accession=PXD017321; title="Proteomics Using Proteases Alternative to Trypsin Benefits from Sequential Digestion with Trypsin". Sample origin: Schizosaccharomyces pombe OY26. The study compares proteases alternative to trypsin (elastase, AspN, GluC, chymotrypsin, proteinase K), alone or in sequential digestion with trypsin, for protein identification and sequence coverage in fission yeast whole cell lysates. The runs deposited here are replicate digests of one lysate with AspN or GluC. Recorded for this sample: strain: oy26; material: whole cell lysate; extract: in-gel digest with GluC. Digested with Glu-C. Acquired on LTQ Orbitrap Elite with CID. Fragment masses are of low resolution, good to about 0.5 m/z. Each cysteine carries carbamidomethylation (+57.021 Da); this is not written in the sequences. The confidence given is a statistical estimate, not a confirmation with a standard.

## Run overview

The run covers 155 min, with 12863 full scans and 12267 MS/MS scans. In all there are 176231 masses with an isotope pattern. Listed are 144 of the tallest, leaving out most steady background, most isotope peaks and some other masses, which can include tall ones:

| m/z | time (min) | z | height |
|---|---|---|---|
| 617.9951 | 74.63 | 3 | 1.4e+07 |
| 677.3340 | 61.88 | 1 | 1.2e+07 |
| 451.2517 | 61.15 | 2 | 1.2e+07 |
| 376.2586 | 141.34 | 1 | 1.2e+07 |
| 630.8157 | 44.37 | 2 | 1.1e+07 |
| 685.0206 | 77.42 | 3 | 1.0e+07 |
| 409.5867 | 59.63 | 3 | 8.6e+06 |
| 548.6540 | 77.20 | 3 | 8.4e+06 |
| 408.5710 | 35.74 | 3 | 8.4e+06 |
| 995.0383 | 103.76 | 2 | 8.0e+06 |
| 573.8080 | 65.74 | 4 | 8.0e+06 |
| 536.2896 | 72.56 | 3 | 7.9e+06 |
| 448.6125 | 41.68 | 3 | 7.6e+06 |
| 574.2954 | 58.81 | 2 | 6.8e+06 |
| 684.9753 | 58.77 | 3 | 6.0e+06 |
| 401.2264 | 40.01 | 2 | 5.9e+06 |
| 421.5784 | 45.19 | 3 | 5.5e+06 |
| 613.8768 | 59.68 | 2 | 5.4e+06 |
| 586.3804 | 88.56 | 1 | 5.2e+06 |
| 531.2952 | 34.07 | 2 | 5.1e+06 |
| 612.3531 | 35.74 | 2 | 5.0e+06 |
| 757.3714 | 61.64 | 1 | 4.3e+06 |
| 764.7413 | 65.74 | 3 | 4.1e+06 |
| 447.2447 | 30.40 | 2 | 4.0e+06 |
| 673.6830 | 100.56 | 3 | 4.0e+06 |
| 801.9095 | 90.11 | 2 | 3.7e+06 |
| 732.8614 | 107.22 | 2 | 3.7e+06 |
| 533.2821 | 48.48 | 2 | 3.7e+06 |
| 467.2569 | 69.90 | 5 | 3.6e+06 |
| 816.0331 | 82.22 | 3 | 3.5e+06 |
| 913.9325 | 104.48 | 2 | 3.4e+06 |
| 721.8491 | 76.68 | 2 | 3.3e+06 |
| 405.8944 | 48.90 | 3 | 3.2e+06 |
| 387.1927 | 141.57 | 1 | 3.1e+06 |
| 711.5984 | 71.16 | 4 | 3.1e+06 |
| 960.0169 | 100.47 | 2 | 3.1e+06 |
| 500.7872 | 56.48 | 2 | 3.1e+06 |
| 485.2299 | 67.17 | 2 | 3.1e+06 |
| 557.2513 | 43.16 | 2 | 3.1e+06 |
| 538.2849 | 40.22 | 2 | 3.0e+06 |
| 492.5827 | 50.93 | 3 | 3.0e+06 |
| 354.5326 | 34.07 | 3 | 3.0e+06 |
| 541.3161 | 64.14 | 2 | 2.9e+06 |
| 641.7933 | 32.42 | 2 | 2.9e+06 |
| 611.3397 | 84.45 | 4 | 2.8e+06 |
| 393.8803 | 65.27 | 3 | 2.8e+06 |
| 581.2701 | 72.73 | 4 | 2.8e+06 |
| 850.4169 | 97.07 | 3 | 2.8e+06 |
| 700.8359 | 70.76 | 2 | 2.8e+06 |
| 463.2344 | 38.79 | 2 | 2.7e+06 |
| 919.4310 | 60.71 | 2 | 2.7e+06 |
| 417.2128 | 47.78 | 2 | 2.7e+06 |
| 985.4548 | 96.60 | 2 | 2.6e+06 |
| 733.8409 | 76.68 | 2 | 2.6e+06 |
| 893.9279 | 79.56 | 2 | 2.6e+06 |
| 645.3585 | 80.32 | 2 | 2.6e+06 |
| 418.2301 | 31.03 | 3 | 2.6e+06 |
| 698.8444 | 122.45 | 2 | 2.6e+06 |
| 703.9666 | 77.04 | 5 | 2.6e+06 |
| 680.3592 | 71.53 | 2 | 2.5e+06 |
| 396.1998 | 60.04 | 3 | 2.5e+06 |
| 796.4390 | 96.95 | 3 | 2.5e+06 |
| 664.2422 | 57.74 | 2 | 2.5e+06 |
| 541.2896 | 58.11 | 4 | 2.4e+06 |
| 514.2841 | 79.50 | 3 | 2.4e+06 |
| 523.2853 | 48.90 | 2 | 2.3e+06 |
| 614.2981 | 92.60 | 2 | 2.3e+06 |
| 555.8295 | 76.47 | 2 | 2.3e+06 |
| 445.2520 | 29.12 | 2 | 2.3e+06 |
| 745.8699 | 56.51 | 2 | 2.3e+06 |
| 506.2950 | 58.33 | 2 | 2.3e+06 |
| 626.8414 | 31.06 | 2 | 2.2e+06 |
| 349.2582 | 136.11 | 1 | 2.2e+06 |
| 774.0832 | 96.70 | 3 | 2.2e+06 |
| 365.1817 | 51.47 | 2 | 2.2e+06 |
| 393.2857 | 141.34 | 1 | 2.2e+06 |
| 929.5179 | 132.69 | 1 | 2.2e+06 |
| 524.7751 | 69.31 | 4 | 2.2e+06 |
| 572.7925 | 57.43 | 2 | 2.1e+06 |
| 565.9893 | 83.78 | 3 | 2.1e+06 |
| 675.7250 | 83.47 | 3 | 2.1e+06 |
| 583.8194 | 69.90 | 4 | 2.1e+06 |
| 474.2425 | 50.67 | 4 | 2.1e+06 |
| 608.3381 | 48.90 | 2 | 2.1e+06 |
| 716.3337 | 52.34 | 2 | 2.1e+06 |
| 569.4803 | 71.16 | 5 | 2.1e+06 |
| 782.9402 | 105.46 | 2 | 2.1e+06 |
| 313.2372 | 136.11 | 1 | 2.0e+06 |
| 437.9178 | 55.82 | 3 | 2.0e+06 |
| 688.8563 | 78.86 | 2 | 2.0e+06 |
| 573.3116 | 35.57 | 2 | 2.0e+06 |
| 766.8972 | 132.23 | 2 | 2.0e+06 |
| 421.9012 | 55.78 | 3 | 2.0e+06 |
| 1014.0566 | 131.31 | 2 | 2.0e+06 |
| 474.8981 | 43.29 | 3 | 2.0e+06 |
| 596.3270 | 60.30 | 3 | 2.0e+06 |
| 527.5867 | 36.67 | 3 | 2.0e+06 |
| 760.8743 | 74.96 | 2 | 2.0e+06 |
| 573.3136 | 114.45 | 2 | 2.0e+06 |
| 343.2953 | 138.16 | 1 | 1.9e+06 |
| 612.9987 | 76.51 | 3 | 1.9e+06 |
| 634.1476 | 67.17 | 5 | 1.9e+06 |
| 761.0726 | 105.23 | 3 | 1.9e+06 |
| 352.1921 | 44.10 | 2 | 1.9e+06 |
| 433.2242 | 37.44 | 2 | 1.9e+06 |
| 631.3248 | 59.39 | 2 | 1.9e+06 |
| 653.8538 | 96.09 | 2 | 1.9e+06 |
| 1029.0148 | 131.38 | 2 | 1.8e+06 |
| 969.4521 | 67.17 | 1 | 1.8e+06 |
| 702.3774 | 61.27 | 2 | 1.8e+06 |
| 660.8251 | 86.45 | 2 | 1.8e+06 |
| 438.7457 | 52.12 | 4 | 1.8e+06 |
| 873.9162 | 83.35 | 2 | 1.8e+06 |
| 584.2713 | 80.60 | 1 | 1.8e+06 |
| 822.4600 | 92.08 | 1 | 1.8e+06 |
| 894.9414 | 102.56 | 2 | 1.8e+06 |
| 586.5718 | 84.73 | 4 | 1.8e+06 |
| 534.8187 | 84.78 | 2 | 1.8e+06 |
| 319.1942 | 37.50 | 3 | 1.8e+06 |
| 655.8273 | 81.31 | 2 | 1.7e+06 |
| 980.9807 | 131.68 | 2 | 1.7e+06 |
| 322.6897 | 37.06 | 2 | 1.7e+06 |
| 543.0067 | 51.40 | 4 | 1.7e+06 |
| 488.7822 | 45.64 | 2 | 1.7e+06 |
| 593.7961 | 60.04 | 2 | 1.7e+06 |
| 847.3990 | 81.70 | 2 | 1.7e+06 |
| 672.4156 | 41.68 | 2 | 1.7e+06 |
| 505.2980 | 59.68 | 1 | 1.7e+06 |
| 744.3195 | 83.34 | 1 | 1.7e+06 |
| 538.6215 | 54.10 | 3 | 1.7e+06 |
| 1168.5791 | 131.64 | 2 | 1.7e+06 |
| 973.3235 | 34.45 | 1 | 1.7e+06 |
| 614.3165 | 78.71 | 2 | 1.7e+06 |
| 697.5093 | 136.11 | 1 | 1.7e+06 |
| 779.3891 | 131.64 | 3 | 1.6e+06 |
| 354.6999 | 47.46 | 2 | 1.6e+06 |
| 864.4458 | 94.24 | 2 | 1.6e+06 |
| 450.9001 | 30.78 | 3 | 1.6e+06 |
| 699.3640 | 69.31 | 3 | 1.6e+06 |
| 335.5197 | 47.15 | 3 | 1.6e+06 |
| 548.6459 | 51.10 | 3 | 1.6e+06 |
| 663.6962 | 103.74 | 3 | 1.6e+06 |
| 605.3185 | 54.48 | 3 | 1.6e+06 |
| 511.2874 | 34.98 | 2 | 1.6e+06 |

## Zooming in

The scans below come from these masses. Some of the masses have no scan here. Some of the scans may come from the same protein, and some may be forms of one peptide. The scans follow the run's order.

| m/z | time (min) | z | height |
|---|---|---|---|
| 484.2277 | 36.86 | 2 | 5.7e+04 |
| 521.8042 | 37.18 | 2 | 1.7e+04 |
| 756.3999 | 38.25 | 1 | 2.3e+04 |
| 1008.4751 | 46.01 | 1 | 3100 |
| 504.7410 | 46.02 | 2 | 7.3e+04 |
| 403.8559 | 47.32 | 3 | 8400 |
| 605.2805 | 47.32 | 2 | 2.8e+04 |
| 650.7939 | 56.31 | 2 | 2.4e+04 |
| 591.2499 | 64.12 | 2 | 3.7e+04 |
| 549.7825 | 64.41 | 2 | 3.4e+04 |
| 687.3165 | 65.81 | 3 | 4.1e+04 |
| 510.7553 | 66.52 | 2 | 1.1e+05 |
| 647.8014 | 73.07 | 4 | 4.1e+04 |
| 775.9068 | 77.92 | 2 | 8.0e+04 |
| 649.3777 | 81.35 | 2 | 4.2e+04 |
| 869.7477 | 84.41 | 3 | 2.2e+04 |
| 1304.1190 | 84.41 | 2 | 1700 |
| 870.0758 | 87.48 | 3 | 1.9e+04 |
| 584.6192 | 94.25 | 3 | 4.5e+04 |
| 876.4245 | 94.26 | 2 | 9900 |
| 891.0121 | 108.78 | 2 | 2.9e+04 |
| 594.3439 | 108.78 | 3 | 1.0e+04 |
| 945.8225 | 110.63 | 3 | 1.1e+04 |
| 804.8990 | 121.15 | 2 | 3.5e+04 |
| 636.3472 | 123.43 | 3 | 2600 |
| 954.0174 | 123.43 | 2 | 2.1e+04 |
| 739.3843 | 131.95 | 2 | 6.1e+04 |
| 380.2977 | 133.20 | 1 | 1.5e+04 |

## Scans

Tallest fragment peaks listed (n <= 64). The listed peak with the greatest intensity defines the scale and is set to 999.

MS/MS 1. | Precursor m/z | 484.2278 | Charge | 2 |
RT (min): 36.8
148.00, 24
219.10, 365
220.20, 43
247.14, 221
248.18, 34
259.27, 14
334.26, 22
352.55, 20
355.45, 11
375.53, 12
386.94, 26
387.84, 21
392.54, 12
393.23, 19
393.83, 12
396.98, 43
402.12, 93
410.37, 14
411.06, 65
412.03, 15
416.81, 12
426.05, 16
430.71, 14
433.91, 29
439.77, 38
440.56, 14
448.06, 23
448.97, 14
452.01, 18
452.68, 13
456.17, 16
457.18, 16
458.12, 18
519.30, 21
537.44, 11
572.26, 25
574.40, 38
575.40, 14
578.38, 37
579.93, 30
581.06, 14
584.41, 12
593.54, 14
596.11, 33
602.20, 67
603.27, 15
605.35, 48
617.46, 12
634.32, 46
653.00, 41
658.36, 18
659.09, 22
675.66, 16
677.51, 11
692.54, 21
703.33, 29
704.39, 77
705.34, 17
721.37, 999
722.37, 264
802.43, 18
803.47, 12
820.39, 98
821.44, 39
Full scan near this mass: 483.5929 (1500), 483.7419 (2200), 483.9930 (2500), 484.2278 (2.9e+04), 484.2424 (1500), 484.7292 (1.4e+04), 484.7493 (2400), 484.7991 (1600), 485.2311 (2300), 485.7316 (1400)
Fragment assignments: y1 148.00; y4 519.30; y5 634.32; y6 721.37; b2 247.14; b3 334.26; b5 605.35; y6-H2O 703.33; y6-NH3 704.39; a2 219.10; y7 or b7 820.39; y6-NH3 iso1 705.34; y6 iso1 722.37
Candidate peptides:
* FVSDRSQE 0.99
From: Eukaryotic peptide chain release factor subunit 1 (sup45, P79063)

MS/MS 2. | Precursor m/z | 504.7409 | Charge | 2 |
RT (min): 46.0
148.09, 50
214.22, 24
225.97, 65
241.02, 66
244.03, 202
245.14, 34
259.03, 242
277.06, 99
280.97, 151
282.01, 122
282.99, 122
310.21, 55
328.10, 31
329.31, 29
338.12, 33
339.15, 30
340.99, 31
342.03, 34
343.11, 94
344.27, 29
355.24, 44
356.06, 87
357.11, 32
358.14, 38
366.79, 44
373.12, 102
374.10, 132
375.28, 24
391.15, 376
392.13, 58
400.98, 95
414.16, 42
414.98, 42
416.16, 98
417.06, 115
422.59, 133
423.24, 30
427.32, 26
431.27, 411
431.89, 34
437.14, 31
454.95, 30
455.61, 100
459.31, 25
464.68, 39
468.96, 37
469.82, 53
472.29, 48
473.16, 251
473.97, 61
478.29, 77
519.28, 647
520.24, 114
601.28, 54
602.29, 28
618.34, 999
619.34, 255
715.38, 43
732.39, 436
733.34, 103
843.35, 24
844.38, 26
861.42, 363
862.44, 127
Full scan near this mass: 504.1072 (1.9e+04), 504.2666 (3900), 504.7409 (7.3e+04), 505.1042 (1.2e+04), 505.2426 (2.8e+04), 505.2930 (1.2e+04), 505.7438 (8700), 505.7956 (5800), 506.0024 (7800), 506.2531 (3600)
Fragment assignments: y1 148.09; y2 277.06; y3 391.15; b2 244.03; b4 519.28; b6 732.39; b7 861.42; b7^2 431.27; y2-H2O 259.03; y4-H2O 472.29; y4-NH3 473.16; b6-NH3 715.38; b7-H2O 843.35; b7-NH3 844.38; y3-H2O or b3-H2O 373.12; y3-NH3 or b3-NH3 374.10; y5 or b5 618.34; y3 iso1 392.13; y4-NH3 iso1 473.97; b4 iso1 520.24; b6 iso1 733.34; b7 iso1 862.44
Candidate peptides:
* RSFQVNEE 0.99
From: Zinc finger chaperone zpr1 (zpr1, O13724)

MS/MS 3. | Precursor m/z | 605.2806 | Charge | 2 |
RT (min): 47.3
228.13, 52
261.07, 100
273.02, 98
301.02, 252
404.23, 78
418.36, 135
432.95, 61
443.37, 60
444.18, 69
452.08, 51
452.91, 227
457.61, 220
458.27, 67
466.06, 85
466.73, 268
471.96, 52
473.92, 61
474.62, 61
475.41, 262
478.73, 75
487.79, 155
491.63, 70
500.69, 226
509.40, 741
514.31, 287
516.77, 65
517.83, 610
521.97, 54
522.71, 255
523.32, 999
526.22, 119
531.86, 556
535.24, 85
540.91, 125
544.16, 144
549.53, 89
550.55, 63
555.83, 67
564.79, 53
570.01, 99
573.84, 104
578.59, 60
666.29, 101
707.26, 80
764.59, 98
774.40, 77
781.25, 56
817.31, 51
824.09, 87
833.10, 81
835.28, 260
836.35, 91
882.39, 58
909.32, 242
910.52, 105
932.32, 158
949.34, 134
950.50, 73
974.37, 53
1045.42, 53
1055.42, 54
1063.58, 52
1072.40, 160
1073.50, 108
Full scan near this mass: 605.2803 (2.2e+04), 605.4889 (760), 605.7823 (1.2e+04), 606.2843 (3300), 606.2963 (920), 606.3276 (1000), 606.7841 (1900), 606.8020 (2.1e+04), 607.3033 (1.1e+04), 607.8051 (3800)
Fragment assignments: y2 261.07; y6 666.29; y7 781.25; y8 909.32; y9 1072.40; b2 301.02; b4 544.16; b5 707.26; b7 835.28; b7^2 418.36; b8 949.34; b9^2 531.86; y9-NH3 1055.42; b4-H2O 526.22; b7-H2O 817.31; b8-NH3 932.32; b9-NH3 1045.42; a2 273.02; b7 iso1 836.35; y8 iso1 910.52; b8 iso1 950.50; y9 iso1 1073.50
Candidate peptides:
* HYKDYGANLE 0.99
From: Eukaryotic peptide chain release factor subunit 1 (sup45, P79063)

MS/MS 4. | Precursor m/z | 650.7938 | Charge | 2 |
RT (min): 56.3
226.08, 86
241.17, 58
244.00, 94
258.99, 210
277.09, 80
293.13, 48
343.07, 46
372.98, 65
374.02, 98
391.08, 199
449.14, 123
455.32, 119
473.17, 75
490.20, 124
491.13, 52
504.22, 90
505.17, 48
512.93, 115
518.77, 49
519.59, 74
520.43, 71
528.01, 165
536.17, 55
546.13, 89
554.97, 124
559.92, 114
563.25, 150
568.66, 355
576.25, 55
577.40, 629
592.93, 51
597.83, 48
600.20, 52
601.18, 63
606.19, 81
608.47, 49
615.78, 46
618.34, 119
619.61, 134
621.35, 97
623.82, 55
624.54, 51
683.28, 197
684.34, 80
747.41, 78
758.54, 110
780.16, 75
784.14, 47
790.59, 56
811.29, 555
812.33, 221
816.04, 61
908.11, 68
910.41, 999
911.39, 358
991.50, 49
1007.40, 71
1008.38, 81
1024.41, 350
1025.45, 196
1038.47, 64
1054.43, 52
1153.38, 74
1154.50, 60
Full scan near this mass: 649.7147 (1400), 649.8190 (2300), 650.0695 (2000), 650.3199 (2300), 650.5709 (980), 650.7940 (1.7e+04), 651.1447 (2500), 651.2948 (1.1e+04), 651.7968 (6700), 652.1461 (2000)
Compared with scan 2, the neutral mass is about 292.11 Da heavier. Recurring here: scan 2's y2 and y3. Shifted by that mass, divided by the ion's charge: that scan's b2 to 536.17 (b4 here), b4 to 811.29 (b6 here), b6 to 1024.41 (b8 here), b7 to 1153.38 (b9 here), b7^2 to 577.40 (b9^2 here).
Fragment assignments: y2 277.09; y3 391.08; y4 490.20; y5 618.34; y8 1008.38; b2 293.13; b3 449.14; b4 536.17; b5 683.28; b6 811.29; b7 910.41; b8 1024.41; b8^2 512.93; b9 1153.38; b9^2 577.40; y2-H2O 258.99; y3-NH3 374.02; y4-NH3 473.17; y5-H2O 600.20; y5-NH3 601.18; y6-H2O 747.41; y8-NH3 991.50; b8-NH3 1007.40; y4 iso1 491.13; b5 iso1 684.34; b6 iso1 812.33; b7 iso1 911.39; b8 iso1 1025.45; b9 iso1 1154.50
Candidate peptides:
* YERSFQVNEE 0.99
From: Zinc finger chaperone zpr1 (zpr1, O13724)

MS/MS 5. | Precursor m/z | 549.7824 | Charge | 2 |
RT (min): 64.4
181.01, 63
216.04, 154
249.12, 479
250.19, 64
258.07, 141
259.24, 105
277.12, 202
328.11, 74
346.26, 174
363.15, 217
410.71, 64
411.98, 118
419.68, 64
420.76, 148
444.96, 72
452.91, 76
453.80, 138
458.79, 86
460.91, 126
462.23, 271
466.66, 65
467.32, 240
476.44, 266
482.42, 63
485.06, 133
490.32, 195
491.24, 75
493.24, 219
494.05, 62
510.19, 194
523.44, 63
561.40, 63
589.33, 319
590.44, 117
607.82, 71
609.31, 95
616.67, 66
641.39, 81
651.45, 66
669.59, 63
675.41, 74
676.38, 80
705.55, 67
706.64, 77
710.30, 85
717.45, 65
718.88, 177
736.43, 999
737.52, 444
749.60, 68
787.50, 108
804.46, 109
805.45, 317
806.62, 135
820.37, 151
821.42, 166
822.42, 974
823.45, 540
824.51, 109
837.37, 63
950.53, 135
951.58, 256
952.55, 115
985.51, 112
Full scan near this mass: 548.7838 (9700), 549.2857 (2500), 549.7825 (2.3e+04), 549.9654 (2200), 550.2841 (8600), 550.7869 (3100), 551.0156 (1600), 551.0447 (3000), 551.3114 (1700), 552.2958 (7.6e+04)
Fragment assignments: y3 363.15; y4 510.19; y5 609.31; y7 822.42; y8 985.51; b2 277.12; b4 490.32; b5 589.33; b6 736.43; b8 951.58; b8^2 476.44; y2-H2O 258.07; b7-H2O 805.45; a2 249.12; a5 561.40; y4-NH3 or y8^2 493.24; b4 iso1 491.24; b5 iso1 590.44; b6 iso1 737.52; b7-H2O iso1 806.62; b8 iso1 952.55
Candidate peptides:
* LYGRVFSQE 0.99
From: Zinc finger chaperone zpr1 (zpr1, O13724)

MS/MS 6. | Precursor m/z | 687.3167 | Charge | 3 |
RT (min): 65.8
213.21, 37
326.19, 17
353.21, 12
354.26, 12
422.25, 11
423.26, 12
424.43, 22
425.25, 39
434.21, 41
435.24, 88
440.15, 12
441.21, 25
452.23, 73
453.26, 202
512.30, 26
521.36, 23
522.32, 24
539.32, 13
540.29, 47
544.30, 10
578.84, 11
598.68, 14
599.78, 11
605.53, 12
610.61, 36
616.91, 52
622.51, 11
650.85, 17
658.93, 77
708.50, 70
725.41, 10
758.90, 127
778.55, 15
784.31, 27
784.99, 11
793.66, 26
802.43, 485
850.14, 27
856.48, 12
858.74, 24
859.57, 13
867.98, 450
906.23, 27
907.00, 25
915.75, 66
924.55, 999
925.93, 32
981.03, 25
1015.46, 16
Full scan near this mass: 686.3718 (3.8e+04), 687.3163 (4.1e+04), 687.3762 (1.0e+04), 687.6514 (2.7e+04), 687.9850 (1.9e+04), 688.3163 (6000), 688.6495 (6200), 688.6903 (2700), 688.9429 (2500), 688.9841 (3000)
Fragment assignments: y8^2 521.36; y10^2 658.93; y11^2 708.50; y12^2 758.90; y13^2 802.43; y14^2 867.98; y15^2 924.55; y16^2 981.03; b2 213.21; y8-H2O^2 512.30
Candidate peptides:
* VIIMSTVCDRCGYRSNE 0.99
From: Zinc finger chaperone zpr1 (zpr1, O13724)

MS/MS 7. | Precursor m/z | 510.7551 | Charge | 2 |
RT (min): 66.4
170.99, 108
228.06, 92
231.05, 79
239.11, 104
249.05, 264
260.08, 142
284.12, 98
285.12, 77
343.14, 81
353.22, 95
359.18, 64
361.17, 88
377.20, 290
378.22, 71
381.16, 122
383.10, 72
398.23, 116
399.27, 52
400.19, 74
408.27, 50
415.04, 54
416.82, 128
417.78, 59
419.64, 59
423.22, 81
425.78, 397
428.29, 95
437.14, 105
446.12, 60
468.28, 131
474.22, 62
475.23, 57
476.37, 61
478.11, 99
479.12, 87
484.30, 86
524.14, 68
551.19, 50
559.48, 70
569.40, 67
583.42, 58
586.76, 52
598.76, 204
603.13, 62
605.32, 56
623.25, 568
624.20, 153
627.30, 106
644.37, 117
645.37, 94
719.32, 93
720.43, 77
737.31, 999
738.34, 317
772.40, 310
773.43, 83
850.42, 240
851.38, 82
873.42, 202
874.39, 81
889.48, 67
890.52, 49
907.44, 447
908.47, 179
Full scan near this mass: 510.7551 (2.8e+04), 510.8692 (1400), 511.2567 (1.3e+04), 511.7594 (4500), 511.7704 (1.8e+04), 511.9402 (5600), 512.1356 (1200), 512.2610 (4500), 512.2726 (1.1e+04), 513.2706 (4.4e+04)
Fragment assignments: y2 249.05; y3 377.20; y5 623.25; y6 737.31; y7 850.42; y7^2 425.78; y8 907.44; b2 170.99; b3 284.12; b4 398.23; b6 644.37; b7 772.40; b8 873.42; y2-H2O 231.05; y3-H2O 359.18; y5-H2O 605.32; y6-H2O 719.32; y8-H2O 889.48; b4-NH3 381.16; b6-NH3 627.30; y3 iso1 378.22; y5 iso1 624.20; y6 iso1 738.34; b7 iso1 773.43; y7 iso1 851.38; b8 iso1 874.39; y8-H2O iso1 890.52; y8 iso1 908.47
Candidate peptides:
* LGLNDMKTE 0.99
From: Zinc finger chaperone zpr1 (zpr1, O13724)

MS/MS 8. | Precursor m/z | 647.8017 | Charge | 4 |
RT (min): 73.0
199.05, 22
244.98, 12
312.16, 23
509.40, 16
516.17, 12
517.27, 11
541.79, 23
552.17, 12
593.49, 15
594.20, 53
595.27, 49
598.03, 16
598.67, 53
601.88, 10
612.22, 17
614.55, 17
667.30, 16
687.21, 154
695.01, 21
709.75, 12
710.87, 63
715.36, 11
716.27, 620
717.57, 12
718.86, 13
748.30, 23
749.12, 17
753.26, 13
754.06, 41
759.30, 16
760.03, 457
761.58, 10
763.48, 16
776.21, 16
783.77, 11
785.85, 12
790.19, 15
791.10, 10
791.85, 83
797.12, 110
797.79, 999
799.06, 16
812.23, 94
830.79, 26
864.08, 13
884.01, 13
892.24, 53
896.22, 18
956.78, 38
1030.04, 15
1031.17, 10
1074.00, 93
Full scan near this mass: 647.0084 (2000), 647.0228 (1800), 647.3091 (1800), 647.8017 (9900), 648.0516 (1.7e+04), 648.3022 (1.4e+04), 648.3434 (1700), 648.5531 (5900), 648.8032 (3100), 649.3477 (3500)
Fragment assignments: y12^2 695.01; y14^2 812.23; y14^3 541.79; y15^2 892.24; y16^2 956.78; y17^3 687.21; y18^3 716.27; y19^3 760.03; y20^3 797.79; b2 199.05; b3 312.16; y20-NH3^3 or y20-H2O^3 791.85
Candidate peptides:
* VVLMSFECPHCGFKNAQVQHAE 0.98
From: Zinc finger chaperone zpr1 (zpr1, O13724)

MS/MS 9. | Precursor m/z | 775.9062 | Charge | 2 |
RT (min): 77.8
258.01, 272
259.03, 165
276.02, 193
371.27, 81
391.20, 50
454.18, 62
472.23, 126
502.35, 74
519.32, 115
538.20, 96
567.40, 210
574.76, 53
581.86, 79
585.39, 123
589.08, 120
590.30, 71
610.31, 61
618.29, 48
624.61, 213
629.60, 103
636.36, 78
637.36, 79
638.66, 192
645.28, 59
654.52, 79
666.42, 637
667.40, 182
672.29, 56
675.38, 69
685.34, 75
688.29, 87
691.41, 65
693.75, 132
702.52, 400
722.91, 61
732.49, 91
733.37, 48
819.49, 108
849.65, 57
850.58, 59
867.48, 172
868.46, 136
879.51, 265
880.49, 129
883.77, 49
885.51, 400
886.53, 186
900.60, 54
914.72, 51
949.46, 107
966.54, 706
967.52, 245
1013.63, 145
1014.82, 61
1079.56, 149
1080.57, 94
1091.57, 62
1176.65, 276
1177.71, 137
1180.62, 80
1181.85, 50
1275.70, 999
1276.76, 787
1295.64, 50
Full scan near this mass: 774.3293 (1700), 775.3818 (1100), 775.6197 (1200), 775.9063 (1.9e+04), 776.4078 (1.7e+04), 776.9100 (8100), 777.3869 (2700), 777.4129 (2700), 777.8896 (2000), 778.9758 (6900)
Fragment assignments: y2 276.02; y4 538.20; y5 666.42; y7 879.51; y8 966.54; y9 1079.56; y10 1180.62; y11 1295.64; b4 371.27; b5 472.23; b6 585.39; b7 672.29; b9 885.51; b10 1013.63; b11 1176.65; b11^2 589.08; b12 1275.70; b13^2 702.52; y8-NH3 949.46; y10-H2O^2 581.86; b5-H2O 454.18; b6-H2O 567.40; b7-H2O 654.52; b9-H2O 867.48; y5 iso1 667.40; y7 iso1 880.49; b9 iso1 886.53; y8 iso1 967.52; b10 iso1 1014.82; y9 iso1 1080.57; b11 iso1 1177.71; b12 iso1 1276.76
Candidate peptides:
* LAADTLSNVKYVQE 0.99
From: Eukaryotic peptide chain release factor subunit 1 (sup45, P79063)

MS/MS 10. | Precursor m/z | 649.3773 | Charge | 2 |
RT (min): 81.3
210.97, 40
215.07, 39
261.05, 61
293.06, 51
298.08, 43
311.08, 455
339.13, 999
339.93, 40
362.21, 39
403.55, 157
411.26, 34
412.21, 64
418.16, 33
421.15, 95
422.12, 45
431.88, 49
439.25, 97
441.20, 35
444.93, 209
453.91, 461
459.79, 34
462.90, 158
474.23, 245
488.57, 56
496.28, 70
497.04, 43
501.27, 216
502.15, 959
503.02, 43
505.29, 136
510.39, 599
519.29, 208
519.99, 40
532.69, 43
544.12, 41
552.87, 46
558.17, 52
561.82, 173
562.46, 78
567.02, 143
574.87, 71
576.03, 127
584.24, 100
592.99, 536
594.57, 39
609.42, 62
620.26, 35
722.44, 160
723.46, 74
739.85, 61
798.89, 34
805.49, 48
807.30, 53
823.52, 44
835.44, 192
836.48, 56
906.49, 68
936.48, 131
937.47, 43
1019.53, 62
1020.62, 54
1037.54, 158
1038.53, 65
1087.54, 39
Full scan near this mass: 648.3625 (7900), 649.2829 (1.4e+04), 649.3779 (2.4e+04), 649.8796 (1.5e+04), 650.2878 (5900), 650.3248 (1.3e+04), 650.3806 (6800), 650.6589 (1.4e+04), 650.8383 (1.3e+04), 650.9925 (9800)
Fragment assignments: y2 261.05; y3 362.21; y10 1087.54; y11^2 592.99; b2 210.97; b7 722.44; b8 835.44; b9 936.48; b10 1037.54; b11^2 576.03; y5-H2O 558.17; b5-H2O 519.29; b10-H2O 1019.53; b10-H2O^2 510.39; b7 iso1 723.46; b8 iso1 836.48; b9 iso1 937.47; b10 iso1 1038.53
Candidate peptides:
* IPGRLGQLTTIE 0.99
From: Zinc finger chaperone zpr1 (zpr1, O13724)

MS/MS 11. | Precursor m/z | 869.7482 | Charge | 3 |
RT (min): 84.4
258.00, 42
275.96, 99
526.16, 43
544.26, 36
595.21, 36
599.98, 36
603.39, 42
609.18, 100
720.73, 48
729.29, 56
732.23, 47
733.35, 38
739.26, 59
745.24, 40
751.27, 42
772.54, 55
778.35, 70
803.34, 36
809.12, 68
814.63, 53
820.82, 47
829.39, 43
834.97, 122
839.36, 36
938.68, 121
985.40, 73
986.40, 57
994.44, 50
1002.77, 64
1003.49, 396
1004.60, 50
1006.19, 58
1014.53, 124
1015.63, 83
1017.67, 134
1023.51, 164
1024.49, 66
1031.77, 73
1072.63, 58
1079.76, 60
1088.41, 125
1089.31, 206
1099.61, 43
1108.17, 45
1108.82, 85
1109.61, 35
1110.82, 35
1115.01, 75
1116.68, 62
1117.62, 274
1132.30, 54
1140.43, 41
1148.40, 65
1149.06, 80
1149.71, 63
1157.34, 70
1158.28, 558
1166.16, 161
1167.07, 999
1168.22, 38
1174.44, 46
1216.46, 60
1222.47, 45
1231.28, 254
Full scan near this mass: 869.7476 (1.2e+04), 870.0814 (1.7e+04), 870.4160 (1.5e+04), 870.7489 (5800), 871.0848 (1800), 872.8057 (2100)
Fragment assignments: y2 275.96; y6 603.39; y7 732.23; y20^2 1023.51; b11 1117.62; b12^2 609.18; b18^2 938.68; b21^2 1088.41; y20-H2O^2 1014.53; b5-H2O 544.26; b11-H2O 1099.61; y9 or b10 1003.49
Candidate peptides:
* LFTSIGNAAQNVSTAEDREGNGVQE 0.99
From: Zinc finger chaperone zpr1 (zpr1, O13724)

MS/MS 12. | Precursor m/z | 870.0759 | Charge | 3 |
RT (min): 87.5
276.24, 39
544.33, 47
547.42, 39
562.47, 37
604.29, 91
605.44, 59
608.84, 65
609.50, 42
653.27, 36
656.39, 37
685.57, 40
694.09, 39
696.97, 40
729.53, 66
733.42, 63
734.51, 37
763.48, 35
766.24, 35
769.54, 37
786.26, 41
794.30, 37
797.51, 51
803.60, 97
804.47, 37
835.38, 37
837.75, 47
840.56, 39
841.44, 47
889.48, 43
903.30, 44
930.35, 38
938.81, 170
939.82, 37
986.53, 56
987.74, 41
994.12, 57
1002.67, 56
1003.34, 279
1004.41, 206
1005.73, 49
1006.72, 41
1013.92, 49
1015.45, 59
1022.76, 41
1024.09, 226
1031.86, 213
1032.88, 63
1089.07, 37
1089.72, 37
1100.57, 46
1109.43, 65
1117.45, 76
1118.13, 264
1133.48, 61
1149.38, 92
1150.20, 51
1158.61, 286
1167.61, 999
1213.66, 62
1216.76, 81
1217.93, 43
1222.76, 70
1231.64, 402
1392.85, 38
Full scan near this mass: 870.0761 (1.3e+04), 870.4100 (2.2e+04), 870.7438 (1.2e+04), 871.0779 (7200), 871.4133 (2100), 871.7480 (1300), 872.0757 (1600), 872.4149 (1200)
Fragment assignments: y2 276.24; y5 547.42; y6 604.29; y8 889.48; y10 1133.48; y12^2 653.27; y13^2 696.97; y15^2 803.60; y20^2 1024.09; b5 562.47; b12 1216.76; b12^2 608.84; b20^2 1031.86; b21^2 1089.07; b5-H2O 544.33; b11-NH3 1100.57; b18^2 or y18^2 938.81; b19^2 or b10 1003.34; b12 iso1 1217.93
Candidate peptides:
* LFTSIGNAAQNVSTAEDREGN[Deamidated]GVQE 0.95
From: Zinc finger chaperone zpr1 (zpr1, O13724)

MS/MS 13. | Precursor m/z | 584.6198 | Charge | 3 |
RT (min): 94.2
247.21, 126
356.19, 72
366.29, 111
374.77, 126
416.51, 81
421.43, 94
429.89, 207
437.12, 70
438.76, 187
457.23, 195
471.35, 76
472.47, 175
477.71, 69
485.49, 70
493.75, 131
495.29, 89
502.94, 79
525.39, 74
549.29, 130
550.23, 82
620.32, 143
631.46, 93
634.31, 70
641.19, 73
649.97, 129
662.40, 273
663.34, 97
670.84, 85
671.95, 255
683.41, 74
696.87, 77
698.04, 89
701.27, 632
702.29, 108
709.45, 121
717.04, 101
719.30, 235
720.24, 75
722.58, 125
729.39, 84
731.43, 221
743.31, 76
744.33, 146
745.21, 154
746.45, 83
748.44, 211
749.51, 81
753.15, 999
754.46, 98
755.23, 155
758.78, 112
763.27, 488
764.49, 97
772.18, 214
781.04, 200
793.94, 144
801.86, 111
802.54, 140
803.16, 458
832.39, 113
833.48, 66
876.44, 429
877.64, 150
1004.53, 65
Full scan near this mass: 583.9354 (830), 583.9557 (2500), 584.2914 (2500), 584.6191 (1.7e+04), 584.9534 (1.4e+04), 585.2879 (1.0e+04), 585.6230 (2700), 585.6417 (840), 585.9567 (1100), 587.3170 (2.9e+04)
Fragment assignments: y6 748.44; y12^2 744.33; b6 719.30; b8 1004.53; b8^2 502.94; b10^2 631.46; b2-H2O 247.21; y5 or b5 620.32; b6 iso1 720.24; y6 iso1 749.51
Candidate peptides:
* TYKINVREQEIDED 0.85

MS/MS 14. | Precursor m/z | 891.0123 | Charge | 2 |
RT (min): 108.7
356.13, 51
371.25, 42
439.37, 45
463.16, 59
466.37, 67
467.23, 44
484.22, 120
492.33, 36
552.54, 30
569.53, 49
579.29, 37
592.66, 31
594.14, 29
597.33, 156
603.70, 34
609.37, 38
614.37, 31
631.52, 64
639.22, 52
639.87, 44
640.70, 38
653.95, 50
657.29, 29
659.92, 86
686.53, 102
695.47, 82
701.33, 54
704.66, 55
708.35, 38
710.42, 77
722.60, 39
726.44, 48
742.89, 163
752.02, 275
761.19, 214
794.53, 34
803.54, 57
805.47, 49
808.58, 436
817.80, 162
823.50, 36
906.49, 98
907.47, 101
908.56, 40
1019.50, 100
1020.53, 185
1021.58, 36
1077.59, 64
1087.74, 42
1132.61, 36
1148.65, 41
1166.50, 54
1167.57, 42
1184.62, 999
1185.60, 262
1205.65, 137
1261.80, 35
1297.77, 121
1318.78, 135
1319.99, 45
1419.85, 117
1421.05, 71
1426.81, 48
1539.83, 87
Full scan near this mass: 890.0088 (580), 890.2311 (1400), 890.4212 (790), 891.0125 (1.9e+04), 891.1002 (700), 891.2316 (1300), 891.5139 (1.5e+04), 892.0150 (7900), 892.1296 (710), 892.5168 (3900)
Against scan 10, the neutral mass is about 483.27 Da heavier. Shifted by that mass: that scan's b7 to 1205.65 (b11 here), b8 to 1318.78 (b12 here), b9 to 1419.85 (b13 here).
Fragment assignments: y4 463.16; y11 1184.62; y12 1297.77; y13 1426.81; y14 1539.83; b4 484.22; b5 597.33; b8 907.47; b9 1020.53; b10 1077.59; b11 1205.65; b12 1318.78; b12^2 659.92; b13 1419.85; b5-H2O 579.29; b14-H2O^2 752.02; b15-H2O^2 808.58; b8 iso1 908.56; b9 iso1 1021.58; y11 iso1 1185.60; b13 iso1 1421.05
Candidate peptides:
* IQLEIPGRLGQLTTIE 0.99
From: Zinc finger chaperone zpr1 (zpr1, O13724)

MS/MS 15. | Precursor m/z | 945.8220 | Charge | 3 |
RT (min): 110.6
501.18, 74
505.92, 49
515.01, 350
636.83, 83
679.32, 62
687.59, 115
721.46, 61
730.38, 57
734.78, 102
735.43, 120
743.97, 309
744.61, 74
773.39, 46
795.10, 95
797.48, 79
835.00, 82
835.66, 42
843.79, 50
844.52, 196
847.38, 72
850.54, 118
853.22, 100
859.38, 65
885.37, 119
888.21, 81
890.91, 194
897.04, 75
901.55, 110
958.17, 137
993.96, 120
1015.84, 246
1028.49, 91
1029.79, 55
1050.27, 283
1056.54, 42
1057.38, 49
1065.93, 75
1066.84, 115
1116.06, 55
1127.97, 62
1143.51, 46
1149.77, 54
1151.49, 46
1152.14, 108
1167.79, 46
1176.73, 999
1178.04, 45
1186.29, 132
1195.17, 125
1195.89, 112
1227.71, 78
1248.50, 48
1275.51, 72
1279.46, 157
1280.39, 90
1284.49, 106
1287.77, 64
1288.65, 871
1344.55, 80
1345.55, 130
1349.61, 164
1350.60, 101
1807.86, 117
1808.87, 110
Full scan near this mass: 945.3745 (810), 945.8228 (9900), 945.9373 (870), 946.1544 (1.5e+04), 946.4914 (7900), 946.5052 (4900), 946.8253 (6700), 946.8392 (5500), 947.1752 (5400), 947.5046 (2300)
Fragment assignments: y11 1248.50; y12 1349.61; y16 1807.86; b10 1028.49; b10^2 515.01; b12^2 636.83; b13^2 687.59; b14^2 743.97; b19^2 1015.84; b20^2 1065.93; b22^2 1151.49; b24^2 1288.65; b25^2 1344.55; y14-H2O^2 773.39; b16-H2O^2 835.00; b23-H2O^2 1186.29; b17^2 or a9 901.55; b23^2 or y22-H2O^2 1195.17; y12 iso1 1350.60; y16 iso1 1808.87
Candidate peptides:
* KVNSLRSGSVPFTITVDDITGNSWIE 0.98
From: Zinc finger chaperone zpr1 (zpr1, O13724)

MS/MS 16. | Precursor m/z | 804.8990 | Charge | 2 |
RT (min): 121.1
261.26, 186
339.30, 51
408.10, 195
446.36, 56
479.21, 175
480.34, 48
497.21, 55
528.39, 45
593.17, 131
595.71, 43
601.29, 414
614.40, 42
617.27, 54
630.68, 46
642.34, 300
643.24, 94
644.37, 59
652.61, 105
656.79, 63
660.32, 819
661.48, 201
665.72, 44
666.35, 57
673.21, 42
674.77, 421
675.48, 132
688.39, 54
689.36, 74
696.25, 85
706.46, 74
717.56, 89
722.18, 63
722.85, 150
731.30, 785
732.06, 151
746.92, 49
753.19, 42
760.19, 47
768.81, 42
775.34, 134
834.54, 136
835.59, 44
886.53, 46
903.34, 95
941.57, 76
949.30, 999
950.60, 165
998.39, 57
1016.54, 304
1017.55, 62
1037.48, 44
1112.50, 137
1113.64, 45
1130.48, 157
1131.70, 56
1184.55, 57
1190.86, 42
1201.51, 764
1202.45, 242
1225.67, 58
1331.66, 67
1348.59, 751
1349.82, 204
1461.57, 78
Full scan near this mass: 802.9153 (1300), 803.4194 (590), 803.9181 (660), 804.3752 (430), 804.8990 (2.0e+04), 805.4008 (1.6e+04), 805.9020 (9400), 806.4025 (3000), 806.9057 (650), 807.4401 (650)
Fragment assignments: y2 261.26; y3 408.10; y5 593.17; y6 706.46; y7 834.54; y8 949.30; y9 1112.50; y10 1225.67; b5 497.21; b6 660.32; b7 775.34; b8 903.34; b9 1016.54; b10 1130.48; b11 1201.51; b12 1348.59; b13 1461.57; y6-H2O 688.39; y6-NH3 689.36; b6-H2O 642.34; b9-H2O 998.39; b11-NH3 1184.55; b12-NH3 1331.66; y4 or b5-H2O 479.21; b6 iso1 661.48; y7 iso1 835.59; b9 iso1 1017.55; y9 iso1 1113.64; b11 iso1 1202.45
Candidate peptides:
* SAPQLYDQINAFIE 0.99
From: Zinc finger chaperone zpr1 (zpr1, O13724)

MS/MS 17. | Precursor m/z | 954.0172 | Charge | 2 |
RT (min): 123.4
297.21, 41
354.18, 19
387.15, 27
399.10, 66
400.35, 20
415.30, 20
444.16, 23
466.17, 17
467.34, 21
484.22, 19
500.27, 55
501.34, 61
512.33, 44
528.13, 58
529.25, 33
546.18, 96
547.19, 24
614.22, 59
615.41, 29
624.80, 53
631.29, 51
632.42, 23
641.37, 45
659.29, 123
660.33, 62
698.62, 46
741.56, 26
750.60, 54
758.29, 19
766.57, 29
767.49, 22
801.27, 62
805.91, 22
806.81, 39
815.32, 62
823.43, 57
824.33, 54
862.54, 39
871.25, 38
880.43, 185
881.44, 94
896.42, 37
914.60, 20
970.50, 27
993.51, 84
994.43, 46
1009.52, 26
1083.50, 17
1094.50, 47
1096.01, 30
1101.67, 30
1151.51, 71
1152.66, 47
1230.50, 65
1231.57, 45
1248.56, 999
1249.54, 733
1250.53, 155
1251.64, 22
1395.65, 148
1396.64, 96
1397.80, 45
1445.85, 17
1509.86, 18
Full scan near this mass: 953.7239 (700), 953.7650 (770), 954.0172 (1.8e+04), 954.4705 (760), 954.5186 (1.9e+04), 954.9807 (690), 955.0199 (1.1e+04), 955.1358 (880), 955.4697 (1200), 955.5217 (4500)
Fragment assignments: y7 823.43; y8 880.43; y9 993.51; y10 1094.50; y11 1151.51; y12 1248.56; y12^2 624.80; y13 1395.65; b4 399.10; b5 512.33; b6 659.29; y12-H2O 1230.50; b6-H2O 641.37; b9-H2O 896.42; b10-H2O 1009.52; a5 484.22; a6 631.29; b6 iso1 660.33; y8 iso1 881.44; y9 iso1 994.43; y11 iso1 1152.66; y12 iso1 1249.54; y13 iso1 1396.64
Candidate peptides:
* LGLDLFPGTLGGRFTTIE 0.99
From: Zinc finger chaperone zpr1 (zpr1, O13724)

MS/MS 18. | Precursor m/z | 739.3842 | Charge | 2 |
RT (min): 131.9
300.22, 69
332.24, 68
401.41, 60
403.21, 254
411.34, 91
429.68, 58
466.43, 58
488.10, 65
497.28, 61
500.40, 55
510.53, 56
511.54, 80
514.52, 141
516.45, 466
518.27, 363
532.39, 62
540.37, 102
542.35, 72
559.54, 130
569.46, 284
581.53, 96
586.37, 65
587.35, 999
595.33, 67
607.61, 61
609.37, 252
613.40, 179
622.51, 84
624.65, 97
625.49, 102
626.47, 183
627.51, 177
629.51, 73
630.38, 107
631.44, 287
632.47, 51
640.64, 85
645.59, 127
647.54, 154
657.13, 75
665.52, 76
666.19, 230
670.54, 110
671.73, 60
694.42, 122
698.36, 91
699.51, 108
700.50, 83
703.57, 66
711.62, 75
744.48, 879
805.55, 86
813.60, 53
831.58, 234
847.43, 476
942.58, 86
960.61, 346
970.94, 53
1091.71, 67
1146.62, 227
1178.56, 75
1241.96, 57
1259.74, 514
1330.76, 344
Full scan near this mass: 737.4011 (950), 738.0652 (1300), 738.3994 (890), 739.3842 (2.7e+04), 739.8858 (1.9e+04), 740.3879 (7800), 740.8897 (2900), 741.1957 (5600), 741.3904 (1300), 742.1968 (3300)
Fragment assignments: y3 332.24; y5 647.54; y7 847.43; y9 1091.71; y10 1178.56; b3 300.22; b6 631.44; b7 744.48; b8 831.58; b10 1146.62; b11 1259.74; b12 1330.76; b6-H2O 613.40; b8-H2O 813.60; y4 or b5 518.27; b9-H2O or y8-H2O 942.58; y8 or b9 960.61; b6 iso1 632.47
Candidate peptides:
* LVSSMLLSEWLAE 0.99
From: Eukaryotic peptide chain release factor subunit 1 (sup45, P79063)

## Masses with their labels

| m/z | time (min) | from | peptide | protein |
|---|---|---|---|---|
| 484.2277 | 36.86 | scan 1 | FVSDRSQE | sup45 |
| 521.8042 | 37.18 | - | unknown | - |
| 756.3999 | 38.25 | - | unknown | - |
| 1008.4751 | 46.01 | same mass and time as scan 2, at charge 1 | RSFQVNEE | zpr1 |
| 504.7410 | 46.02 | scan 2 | RSFQVNEE | zpr1 |
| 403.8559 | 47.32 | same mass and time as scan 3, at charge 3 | HYKDYGANLE | sup45 |
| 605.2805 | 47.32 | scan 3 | HYKDYGANLE | sup45 |
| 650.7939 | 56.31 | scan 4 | YERSFQVNEE | zpr1 |
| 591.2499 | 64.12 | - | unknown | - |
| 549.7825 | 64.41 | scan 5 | LYGRVFSQE | zpr1 |
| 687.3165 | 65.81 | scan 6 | VIIMSTVCDRCGYRSNE | zpr1 |
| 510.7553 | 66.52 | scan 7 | LGLNDMKTE | zpr1 |
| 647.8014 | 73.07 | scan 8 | VVLMSFECPHCGFKNAQVQHAE | zpr1 |
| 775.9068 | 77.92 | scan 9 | LAADTLSNVKYVQE | sup45 |
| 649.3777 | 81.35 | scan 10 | IPGRLGQLTTIE | zpr1 |
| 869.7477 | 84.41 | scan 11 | LFTSIGNAAQNVSTAEDREGNGVQE | zpr1 |
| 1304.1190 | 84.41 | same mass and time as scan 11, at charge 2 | LFTSIGNAAQNVSTAEDREGNGVQE | zpr1 |
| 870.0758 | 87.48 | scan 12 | LFTSIGNAAQNVSTAEDREGN[Deamidated]GVQE | zpr1 |
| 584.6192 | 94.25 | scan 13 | TYKINVREQEIDED | - |
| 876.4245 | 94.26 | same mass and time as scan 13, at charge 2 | TYKINVREQEIDED | - |
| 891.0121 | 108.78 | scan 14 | IQLEIPGRLGQLTTIE | zpr1 |
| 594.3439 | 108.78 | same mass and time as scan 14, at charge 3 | IQLEIPGRLGQLTTIE | zpr1 |
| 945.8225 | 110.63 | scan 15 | KVNSLRSGSVPFTITVDDITGNSWIE | zpr1 |
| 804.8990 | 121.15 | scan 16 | SAPQLYDQINAFIE | zpr1 |
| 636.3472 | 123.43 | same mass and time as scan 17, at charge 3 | LGLDLFPGTLGGRFTTIE | zpr1 |
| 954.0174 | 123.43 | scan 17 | LGLDLFPGTLGGRFTTIE | zpr1 |
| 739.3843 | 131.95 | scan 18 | LVSSMLLSEWLAE | sup45 |
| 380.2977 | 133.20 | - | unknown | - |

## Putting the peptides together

- Scans 1, 3, 9 and 18: 4 peptides of Eukaryotic peptide chain release factor subunit 1 (sup45, P79063). These scans cover residues 267-280 and 367-397 of its 433 residues.
- Scans 2, 4, 5, 6, 7, 8, 10, 11, 12, 14, 15, 16 and 17: 12 peptides of Zinc finger chaperone zpr1 (zpr1, O13724). These scans cover residues 9-33, 60-81, 117-132, 152-191, 281-297, 338-355, 365-373 and 432-450 of its 459 residues.